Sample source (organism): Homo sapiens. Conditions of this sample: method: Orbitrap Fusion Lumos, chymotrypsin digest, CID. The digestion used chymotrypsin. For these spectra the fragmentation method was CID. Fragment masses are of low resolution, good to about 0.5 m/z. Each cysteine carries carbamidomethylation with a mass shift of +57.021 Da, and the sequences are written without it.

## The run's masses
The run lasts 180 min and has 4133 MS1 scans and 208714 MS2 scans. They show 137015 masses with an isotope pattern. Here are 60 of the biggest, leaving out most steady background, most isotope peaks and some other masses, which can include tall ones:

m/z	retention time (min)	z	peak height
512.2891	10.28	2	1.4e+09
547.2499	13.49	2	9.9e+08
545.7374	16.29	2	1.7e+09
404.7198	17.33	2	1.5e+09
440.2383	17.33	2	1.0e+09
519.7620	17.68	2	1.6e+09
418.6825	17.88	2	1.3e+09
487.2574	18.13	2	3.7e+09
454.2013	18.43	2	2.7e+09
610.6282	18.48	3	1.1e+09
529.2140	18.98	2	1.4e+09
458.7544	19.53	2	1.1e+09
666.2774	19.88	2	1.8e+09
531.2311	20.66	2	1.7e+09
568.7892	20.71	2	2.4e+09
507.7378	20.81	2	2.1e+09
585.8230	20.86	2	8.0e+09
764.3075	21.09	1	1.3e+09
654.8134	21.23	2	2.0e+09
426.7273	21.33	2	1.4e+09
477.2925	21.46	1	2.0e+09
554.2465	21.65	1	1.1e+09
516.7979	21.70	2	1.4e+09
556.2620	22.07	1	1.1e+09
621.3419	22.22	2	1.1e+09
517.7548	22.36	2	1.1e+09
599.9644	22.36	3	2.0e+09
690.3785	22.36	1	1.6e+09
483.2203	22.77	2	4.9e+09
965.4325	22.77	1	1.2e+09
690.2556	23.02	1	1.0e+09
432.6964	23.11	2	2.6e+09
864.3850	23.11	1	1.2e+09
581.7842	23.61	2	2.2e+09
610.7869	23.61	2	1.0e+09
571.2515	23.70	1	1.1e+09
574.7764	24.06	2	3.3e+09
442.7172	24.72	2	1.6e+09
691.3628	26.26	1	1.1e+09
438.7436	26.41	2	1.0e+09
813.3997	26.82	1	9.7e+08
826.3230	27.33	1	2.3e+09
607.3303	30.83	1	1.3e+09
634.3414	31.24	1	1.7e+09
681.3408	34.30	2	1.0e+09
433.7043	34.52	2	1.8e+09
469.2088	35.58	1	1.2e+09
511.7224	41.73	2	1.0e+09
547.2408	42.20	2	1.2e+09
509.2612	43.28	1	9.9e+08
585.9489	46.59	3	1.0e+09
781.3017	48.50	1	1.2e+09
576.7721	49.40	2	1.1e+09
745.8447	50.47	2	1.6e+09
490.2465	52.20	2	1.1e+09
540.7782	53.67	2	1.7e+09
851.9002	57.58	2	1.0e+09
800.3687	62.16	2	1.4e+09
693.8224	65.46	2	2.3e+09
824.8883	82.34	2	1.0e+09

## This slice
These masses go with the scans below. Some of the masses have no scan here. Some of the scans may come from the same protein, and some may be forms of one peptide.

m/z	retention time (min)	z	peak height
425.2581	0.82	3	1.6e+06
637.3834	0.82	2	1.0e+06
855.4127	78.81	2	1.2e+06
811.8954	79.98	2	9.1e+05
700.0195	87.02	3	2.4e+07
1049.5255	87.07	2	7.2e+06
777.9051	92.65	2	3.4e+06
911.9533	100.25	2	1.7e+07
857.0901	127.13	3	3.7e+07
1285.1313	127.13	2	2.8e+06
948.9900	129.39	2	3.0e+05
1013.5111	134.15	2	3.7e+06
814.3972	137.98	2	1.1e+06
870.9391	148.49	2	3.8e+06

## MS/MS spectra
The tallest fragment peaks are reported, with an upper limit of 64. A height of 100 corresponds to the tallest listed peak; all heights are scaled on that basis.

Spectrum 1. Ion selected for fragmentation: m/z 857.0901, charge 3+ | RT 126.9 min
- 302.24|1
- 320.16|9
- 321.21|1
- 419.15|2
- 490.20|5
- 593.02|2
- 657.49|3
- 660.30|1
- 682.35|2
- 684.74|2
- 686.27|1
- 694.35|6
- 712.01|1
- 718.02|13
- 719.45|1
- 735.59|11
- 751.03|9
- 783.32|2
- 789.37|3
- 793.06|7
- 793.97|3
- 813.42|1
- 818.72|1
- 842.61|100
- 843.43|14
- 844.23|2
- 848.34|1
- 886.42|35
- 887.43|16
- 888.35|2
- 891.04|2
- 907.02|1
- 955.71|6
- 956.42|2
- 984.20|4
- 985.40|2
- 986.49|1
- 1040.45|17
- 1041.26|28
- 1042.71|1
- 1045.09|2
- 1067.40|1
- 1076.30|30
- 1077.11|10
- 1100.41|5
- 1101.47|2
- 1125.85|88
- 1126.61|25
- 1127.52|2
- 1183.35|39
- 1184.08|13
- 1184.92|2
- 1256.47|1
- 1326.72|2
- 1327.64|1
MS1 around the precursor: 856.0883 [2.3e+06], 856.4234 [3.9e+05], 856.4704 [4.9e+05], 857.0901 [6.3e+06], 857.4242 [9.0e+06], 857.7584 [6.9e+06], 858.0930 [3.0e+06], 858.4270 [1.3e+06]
Fragment assignments:
320.16 y2+
490.20 y4+
789.37 y7+
886.42 y8+
1100.41 y10+
657.49 b11++
735.59 b13++
793.06 b14++
842.61 b15++
955.71 b17++
984.20 b18++
1040.45 b19++
694.35 b19+++
1076.30 b20++
718.02 b20+++
1125.85 b21++
751.03 b21+++
1183.35 b22++
887.43 y8+ iso1
1101.47 y10+ iso1
Peptide call: DGSQRERLIEEGVDVPEGLAVDW (99%)
From: Pro-epidermal growth factor (EGF, P01133)

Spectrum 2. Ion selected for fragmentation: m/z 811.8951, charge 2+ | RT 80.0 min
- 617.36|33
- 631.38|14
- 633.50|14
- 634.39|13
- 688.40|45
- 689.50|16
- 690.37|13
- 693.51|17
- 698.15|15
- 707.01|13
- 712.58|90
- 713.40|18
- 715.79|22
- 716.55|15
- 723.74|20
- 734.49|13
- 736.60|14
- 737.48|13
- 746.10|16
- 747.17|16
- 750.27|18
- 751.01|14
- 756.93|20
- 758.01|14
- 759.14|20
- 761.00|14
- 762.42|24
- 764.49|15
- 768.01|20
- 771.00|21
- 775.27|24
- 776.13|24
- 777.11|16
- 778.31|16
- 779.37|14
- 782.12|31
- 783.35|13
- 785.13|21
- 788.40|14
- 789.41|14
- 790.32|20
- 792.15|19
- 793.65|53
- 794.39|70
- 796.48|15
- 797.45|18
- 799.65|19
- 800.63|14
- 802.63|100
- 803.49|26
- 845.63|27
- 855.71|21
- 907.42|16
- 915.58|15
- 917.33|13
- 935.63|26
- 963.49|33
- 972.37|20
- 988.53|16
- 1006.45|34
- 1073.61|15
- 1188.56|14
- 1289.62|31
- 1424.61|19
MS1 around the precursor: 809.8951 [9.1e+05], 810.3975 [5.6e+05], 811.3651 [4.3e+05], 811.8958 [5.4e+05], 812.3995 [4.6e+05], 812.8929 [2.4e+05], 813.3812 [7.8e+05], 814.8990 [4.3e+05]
Fragment assignments:
688.40 y6+
915.58 y8+
972.37 y9+
1073.61 y10+
1289.62 y12+
935.63 b8+
1188.56 y11+ or b10+
689.50 y6+ iso1
Peptide call: FWTDTGINPRIESS (99%)
From: Pro-epidermal growth factor (EGF, P01133)

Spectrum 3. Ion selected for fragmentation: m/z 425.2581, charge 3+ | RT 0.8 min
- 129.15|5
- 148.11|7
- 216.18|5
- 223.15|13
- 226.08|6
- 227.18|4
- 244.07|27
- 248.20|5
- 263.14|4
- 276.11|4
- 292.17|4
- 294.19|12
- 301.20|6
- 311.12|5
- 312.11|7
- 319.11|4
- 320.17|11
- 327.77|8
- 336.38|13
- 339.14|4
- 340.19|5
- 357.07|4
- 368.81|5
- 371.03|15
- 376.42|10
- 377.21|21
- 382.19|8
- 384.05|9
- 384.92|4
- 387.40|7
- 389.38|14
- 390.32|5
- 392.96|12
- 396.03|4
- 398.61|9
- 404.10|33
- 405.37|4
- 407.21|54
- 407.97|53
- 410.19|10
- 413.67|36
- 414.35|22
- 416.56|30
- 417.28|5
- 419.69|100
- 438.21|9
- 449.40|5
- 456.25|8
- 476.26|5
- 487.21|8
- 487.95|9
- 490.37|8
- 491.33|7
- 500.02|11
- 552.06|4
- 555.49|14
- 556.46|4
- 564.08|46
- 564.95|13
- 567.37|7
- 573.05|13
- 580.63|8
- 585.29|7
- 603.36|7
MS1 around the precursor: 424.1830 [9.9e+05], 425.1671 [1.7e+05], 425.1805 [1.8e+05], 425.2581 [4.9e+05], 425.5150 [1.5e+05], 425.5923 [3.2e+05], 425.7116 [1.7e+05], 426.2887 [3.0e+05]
Fragment assignments:
148.11 y1+
276.11 y2+
377.21 y3+
490.37 y4+
603.36 y5+
410.19 y7++
487.95 y8++
580.63 y10++
456.25 b4+
336.38 b6++
392.96 b7++
500.02 b9++
564.08 b10++
438.21 b4-H2O+
419.69 precursor-H2O+++
Peptide call: NGKRSKIITKE (99%)
From: Pro-epidermal growth factor (EGF, P01133)

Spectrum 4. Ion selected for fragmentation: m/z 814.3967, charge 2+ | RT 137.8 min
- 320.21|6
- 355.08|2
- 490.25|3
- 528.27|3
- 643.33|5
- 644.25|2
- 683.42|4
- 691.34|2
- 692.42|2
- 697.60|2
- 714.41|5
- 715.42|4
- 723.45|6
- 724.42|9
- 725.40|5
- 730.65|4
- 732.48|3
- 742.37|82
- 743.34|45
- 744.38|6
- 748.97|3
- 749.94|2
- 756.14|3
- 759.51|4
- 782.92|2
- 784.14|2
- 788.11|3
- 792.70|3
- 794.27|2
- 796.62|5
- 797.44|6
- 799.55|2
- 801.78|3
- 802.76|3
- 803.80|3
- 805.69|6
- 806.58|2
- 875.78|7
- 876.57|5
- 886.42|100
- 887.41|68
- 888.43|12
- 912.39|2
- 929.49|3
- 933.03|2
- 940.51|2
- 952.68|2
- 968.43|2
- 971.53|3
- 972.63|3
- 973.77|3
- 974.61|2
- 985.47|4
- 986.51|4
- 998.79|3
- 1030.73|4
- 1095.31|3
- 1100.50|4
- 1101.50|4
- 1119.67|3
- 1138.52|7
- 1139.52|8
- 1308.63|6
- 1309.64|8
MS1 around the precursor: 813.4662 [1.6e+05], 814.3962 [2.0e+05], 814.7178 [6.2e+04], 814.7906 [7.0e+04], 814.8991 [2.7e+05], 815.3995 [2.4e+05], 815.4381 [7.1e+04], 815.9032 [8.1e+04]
Relative to scan 1, the neutral mass is about 941.47 Da lighter. The peaks in common include that scan's y2+, y4+, y8+ and y10+.
Fragment assignments:
320.21 y2+
490.25 y4+
886.42 y8+
985.47 y9+
1100.50 y10+
528.27 b5+
643.33 b6+
742.37 b7+
968.43 b9+
1138.52 b11+
1308.63 b13+
724.42 b7-H2O+
714.41 a7+
940.51 a9+
644.25 b6+ iso1
725.40 b7-H2O+ iso1
743.34 b7+ iso1
887.41 y8+ iso1
Peptide call: IEEGVDVPEGLAVDW (90%)
From: Pro-epidermal growth factor (EGF, P01133)

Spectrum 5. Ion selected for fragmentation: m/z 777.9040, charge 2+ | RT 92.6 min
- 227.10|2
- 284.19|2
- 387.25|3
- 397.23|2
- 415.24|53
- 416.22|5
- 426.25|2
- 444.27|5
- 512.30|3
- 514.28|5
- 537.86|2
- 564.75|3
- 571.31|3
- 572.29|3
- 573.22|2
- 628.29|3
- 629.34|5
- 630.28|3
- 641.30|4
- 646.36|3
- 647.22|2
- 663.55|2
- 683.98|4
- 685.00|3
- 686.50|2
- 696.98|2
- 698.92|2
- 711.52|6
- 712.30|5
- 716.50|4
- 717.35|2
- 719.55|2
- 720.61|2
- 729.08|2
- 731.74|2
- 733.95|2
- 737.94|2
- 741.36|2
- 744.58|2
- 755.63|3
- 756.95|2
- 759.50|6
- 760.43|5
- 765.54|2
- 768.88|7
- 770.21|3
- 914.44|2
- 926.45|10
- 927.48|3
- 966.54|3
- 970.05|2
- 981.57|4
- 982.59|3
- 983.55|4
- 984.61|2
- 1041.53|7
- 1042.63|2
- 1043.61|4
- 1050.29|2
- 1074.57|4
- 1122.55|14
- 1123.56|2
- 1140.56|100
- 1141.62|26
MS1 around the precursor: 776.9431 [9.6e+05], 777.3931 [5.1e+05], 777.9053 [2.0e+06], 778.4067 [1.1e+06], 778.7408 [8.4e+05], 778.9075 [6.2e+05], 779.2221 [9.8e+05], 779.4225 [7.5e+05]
Fragment assignments:
415.24 y4+
514.28 y5+
629.34 y6+
914.44 y9+
1043.61 y10+
512.30 b4+
641.30 b5+
926.45 b8+
1041.53 b9+
1140.56 b10+
397.23 y4-H2O+
1122.55 b10-H2O+
768.88 precursor-H2O++
416.22 y4+ iso1
630.28 y6+ iso1
927.48 b8+ iso1
1042.63 b9+ iso1
1141.62 b10+ iso1
Peptide call: ERLIEEGVDVPEGL (99%)
From: Pro-epidermal growth factor (EGF, P01133)

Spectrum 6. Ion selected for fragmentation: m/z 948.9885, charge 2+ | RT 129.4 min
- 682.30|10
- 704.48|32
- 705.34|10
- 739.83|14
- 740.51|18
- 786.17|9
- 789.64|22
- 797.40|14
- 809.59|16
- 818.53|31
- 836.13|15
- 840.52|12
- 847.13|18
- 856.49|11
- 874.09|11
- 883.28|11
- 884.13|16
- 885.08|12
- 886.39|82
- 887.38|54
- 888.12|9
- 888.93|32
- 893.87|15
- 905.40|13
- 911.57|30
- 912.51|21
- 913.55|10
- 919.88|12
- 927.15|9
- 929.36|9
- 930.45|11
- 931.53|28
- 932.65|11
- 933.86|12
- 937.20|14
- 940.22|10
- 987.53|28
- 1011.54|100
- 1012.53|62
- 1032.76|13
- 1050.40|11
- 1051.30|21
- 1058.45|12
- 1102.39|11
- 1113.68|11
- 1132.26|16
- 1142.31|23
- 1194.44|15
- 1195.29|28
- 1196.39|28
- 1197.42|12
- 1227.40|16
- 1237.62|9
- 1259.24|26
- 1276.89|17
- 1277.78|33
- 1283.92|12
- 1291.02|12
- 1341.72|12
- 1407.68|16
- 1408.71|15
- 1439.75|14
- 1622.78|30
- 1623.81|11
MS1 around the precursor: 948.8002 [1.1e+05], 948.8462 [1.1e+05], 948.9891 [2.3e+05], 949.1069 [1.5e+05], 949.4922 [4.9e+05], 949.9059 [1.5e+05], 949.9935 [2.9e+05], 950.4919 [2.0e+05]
Compared with scan 4, this peptide measures about 269.18 Da heavier. Recurring here: that scan's y8+. Shifted by that mass: scan 4's b5+ to 797.40 (b7+ here), b7+ to 1011.54 (b9+ here), b9+ to 1237.62 (b11+ here), b11+ to 1407.68 (b13+ here).
Fragment assignments:
886.39 y8+
797.40 b7+
1011.54 b9+
1237.62 b11+
1407.68 b13+
704.48 b13++
940.22 precursor-H2O++
887.38 y8+ iso1
1012.53 b9+ iso1
1408.71 b13+ iso1
Peptide call: RLIEEGVDVPEGLAVDW (99%)
From: Pro-epidermal growth factor (EGF, P01133)

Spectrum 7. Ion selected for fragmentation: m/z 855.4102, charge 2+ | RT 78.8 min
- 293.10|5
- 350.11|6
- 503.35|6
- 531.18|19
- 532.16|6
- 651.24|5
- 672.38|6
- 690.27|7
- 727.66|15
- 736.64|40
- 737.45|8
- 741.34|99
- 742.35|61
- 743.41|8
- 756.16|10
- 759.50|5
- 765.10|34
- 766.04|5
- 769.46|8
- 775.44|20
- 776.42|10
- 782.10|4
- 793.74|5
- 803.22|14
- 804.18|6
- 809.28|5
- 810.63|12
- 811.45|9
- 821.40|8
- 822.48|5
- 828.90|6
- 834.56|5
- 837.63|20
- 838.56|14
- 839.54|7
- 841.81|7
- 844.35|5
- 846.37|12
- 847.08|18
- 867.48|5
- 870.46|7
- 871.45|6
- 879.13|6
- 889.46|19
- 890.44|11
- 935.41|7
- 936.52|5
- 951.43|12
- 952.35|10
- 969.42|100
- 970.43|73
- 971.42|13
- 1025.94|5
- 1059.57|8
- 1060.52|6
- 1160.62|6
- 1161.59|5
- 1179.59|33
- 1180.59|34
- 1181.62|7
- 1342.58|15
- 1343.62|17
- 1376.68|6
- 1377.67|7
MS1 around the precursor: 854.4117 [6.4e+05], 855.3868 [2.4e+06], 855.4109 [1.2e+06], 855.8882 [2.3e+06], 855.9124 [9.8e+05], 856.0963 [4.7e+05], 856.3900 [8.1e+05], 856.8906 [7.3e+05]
Compared with scan 2, the neutral mass is about 87.03 Da heavier. The peaks in common include scan 2's b8+. Shifted by that mass: scan 2's y6+ to 775.44 (y7+ here), y9+ to 1059.57 (y10+ here), y12+ to 1376.68 (y13+ here).
Fragment assignments:
775.44 y7+
889.46 y8+
1059.57 y10+
1376.68 y13+
782.10 y14++
651.24 b5+
821.40 b7+
935.41 b8+
690.27 b6-H2O+
803.22 b14++ or b7-H2O+
846.37 precursor-H2O++
776.42 y7+ iso1
822.48 b7+ iso1
890.44 y8+ iso1
936.52 b8+ iso1
1060.52 y10+ iso1
1377.67 y13+ iso1
Peptide call: FWTDTGINPRIESSS (90%)
From: Pro-epidermal growth factor (EGF, P01133)

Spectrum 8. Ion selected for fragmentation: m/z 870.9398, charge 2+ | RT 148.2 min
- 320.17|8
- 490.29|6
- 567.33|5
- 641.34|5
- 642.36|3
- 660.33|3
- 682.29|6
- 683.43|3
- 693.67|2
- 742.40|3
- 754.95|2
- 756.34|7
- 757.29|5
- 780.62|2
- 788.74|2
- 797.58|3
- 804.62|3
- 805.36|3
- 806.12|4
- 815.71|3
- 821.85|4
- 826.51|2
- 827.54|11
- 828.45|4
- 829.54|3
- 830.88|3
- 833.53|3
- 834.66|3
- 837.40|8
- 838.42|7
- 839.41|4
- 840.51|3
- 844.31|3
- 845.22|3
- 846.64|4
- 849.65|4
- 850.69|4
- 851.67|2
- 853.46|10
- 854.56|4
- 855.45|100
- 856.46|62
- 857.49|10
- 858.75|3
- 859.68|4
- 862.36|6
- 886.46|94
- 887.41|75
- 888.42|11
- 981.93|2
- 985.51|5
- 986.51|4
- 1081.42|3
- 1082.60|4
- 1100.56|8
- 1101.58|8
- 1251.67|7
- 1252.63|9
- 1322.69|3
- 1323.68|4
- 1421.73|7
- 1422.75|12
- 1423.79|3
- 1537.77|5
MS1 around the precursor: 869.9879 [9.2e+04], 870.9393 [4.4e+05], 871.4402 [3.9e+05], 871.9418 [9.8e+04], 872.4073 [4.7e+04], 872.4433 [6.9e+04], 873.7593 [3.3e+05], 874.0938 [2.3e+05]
Relative to scan 4, this peptide measures about 113.09 Da heavier. Recurring here: scan 4's y2+, y4+, y8+, y9+ and y10+. Moved by the same mass: that scan's b5+ to 641.34 (b6+ here), b6+ to 756.34 (b7+ here), b7+ to 855.45 (b8+ here), b9+ to 1081.42 (b10+ here), b11+ to 1251.67 (b12+ here).
Fragment assignments:
320.17 y2+
490.29 y4+
660.33 y6+
886.46 y8+
985.51 y9+
1100.56 y10+
641.34 b6+
756.34 b7+
855.45 b8+
1081.42 b10+
1251.67 b12+
1322.69 b13+
1421.73 b14+
1082.60 y10-H2O+
837.40 b8-H2O+
827.54 a8+
757.29 b7+ iso1
856.46 b8+ iso1
Peptide call: LIEEGVDVPEGLAVDW (90%)
From: Pro-epidermal growth factor (EGF, P01133)

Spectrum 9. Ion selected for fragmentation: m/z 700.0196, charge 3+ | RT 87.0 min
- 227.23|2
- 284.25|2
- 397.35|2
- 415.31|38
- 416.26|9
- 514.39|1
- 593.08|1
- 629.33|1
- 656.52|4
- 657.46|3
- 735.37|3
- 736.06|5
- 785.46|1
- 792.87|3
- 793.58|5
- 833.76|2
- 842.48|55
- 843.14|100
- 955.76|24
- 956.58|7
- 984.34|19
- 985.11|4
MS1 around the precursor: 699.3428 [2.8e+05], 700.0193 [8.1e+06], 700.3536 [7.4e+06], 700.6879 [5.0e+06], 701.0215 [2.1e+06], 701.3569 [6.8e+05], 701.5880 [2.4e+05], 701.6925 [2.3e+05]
Compared with scan 1, this peptide measures about 471.21 Da lighter. Recurring here: scan 1's b13++, b14++, b15++, b17++ and b18++. Moved by the same mass: scan 1's y8+ to 415.31 (y4+ here), y10+ to 629.33 (y6+ here).
Fragment assignments:
415.31 y4+
514.39 y5+
629.33 y6+
785.46 y8+
735.37 b13++
792.87 b14++
842.48 b15++
955.76 b17++
984.34 b18++
397.35 y4-H2O+
416.26 y4+ iso1
Peptide call: DGSQRERLIEEGVDVPEGL (90%)
From: Pro-epidermal growth factor (EGF, P01133)

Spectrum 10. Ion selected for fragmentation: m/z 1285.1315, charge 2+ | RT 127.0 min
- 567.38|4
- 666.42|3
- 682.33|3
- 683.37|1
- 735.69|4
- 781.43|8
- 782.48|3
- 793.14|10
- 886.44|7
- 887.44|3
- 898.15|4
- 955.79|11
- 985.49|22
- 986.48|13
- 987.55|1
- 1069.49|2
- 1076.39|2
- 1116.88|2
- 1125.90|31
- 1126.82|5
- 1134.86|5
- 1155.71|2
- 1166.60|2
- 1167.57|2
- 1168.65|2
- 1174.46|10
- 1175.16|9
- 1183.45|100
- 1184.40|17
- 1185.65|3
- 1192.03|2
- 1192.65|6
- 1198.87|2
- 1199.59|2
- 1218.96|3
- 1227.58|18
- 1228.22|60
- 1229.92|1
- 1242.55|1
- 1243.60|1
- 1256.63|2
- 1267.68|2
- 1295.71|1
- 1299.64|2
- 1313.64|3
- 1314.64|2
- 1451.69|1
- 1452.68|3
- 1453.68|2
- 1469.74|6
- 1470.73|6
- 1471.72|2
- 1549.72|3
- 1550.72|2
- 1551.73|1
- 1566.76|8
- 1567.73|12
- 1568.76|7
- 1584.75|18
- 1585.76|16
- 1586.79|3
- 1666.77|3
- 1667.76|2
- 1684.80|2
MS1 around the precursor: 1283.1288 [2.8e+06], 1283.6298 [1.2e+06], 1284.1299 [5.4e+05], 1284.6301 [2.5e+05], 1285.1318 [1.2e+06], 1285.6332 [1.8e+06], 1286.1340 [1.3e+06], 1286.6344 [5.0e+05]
The same neutral mass as scan 1, at another charge and at about the same time. Recurring here: scan 1's b14++, b17++, b21++, b22++ and y8+.
Fragment assignments:
886.44 y8+
985.49 y9+
1199.59 y11+
1227.58 y22++
1313.64 b11+
1469.74 b13+
1584.75 b14+
793.14 b14++
955.79 b17++
1125.90 b21++
1183.45 b22++
1166.60 b10-H2O+
1167.57 b10-NH3+
1451.69 b13-H2O+
1452.68 b13-NH3+
1566.76 b14-H2O+
1567.73 b14-NH3+
1666.77 b15-NH3+
887.44 y8+ iso1
986.48 y9+ iso1
1168.65 b10-NH3+ iso1
1314.64 b11+ iso1
1453.68 b13-NH3+ iso1
1470.73 b13+ iso1
1568.76 b14-NH3+ iso1
1585.76 b14+ iso1
1667.76 b15-NH3+ iso1
Peptide call: DGSQRERLIEEGVDVPEGLAVDW (99%)
From: Pro-epidermal growth factor (EGF, P01133)

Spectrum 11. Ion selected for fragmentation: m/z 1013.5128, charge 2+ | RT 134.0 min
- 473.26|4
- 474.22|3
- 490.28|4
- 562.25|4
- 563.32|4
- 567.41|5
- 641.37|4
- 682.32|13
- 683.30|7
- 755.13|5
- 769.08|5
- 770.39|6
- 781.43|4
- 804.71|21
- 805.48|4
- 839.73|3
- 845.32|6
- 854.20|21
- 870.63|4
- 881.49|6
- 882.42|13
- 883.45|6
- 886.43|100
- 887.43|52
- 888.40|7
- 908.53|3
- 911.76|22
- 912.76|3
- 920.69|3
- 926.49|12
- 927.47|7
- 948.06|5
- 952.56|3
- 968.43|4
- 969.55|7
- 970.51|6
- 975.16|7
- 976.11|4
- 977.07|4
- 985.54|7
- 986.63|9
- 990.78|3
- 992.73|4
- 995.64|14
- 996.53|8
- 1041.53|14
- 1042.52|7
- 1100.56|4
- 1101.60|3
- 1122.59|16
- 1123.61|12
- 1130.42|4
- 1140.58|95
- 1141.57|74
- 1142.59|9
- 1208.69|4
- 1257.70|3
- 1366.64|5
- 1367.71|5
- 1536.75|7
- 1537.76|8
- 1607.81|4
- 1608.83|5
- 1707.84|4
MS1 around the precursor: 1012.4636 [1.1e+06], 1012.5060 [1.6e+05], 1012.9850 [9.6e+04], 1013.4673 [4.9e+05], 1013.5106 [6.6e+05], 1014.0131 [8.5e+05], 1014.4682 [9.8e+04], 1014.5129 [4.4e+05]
Against scan 6, the neutral mass is about 129.05 Da heavier. Shared peaks include scan 6's y8+. Shifted by that mass: that scan's b7+ to 926.49 (b8+ here), b9+ to 1140.58 (b10+ here), b11+ to 1366.64 (b12+ here), b13+ to 1536.75 (b14+ here).
Fragment assignments:
490.28 y4+
886.43 y8+
985.54 y9+
1100.56 y10+
641.37 b5+
770.39 b6+
926.49 b8+
1041.53 b9+
1140.58 b10+
1366.64 b12+
1536.75 b14+
1607.81 b15+
804.71 b15++
854.20 b16++
911.76 b17++
1367.71 y13-H2O+
908.53 b8-H2O+
1122.59 b10-H2O+
887.43 y8+ iso1
927.47 b8+ iso1
1042.52 b9+ iso1
1101.60 y10+ iso1
1123.61 b10-H2O+ iso1
1141.57 b10+ iso1
1537.76 b14+ iso1
Peptide call: ERLIEEGVDVPEGLAVDW (99%)
From: Pro-epidermal growth factor (EGF, P01133)

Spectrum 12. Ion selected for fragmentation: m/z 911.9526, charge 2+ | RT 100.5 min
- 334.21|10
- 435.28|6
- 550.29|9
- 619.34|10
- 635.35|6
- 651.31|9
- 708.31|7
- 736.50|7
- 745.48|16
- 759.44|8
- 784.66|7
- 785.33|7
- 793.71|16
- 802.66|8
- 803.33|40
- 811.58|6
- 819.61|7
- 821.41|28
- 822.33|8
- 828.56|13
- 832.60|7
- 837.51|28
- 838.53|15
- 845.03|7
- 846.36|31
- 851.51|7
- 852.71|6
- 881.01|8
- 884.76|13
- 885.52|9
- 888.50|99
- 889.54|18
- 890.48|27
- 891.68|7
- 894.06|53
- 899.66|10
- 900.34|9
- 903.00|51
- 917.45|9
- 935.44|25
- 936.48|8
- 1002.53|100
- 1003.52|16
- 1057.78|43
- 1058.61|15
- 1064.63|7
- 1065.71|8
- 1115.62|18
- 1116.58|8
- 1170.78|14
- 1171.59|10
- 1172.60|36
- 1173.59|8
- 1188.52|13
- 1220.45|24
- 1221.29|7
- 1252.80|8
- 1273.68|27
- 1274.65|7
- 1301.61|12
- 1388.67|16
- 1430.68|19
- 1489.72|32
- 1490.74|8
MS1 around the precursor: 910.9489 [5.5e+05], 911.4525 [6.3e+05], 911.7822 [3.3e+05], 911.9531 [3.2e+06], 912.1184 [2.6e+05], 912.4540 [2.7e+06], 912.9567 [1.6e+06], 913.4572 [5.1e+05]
Compared with scan 7, the neutral mass is about 113.08 Da heavier. Shared peaks include that scan's b5+, b7+ and b8+. Shifted by that mass: scan 7's y7+ to 888.50 (y8+ here), y8+ to 1002.53 (y9+ here), y10+ to 1172.60 (y11+ here), y13+ to 1489.72 (y14+ here).
Fragment assignments:
635.35 y6+
888.50 y8+
1002.53 y9+
1115.62 y10+
1172.60 y11+
1273.68 y12+
1388.67 y13+
1489.72 y14+
745.48 y14++
334.21 b2+
435.28 b3+
550.29 b4+
651.31 b5+
708.31 b6+
821.41 b7+
935.44 b8+
1188.52 b10+
1301.61 b11+
1430.68 b12+
759.44 b13++
846.36 b15++
736.50 y14-H2O++
803.33 b7-H2O+
917.45 b8-H2O+
903.00 precursor-H2O++
822.33 b7+ iso1
889.54 y8+ iso1
936.48 b8+ iso1
1003.52 y9+ iso1
1116.58 y10+ iso1
1173.59 y11+ iso1
1274.65 y12+ iso1
1490.74 y14+ iso1
Peptide call: FWTDTGINPRIESSSL (99%)
From: Pro-epidermal growth factor (EGF, P01133)

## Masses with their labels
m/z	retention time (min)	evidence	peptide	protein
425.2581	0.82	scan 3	NGKRSKIITKE	EGF
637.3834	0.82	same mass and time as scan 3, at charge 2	NGKRSKIITKE	EGF
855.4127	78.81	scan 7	FWTDTGINPRIESSS	EGF
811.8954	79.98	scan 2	FWTDTGINPRIESS	EGF
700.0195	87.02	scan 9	DGSQRERLIEEGVDVPEGL	EGF
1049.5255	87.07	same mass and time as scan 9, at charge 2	DGSQRERLIEEGVDVPEGL	EGF
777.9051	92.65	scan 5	ERLIEEGVDVPEGL	EGF
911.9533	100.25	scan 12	FWTDTGINPRIESSSL	EGF
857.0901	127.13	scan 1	DGSQRERLIEEGVDVPEGLAVDW	EGF
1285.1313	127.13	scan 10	DGSQRERLIEEGVDVPEGLAVDW	EGF
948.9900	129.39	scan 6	RLIEEGVDVPEGLAVDW	EGF
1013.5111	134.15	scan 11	ERLIEEGVDVPEGLAVDW	EGF
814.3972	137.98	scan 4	IEEGVDVPEGLAVDW	EGF
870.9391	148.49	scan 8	LIEEGVDVPEGLAVDW	EGF

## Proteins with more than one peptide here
- Scans 1, 2, 3, 4, 5, 6, 7, 8, 9, 10, 11 and 12: 11 peptides of Pro-epidermal growth factor (EGF, P01133). These scans cover residues 542-564, 585-595 and 613-628 of its 1207 residues.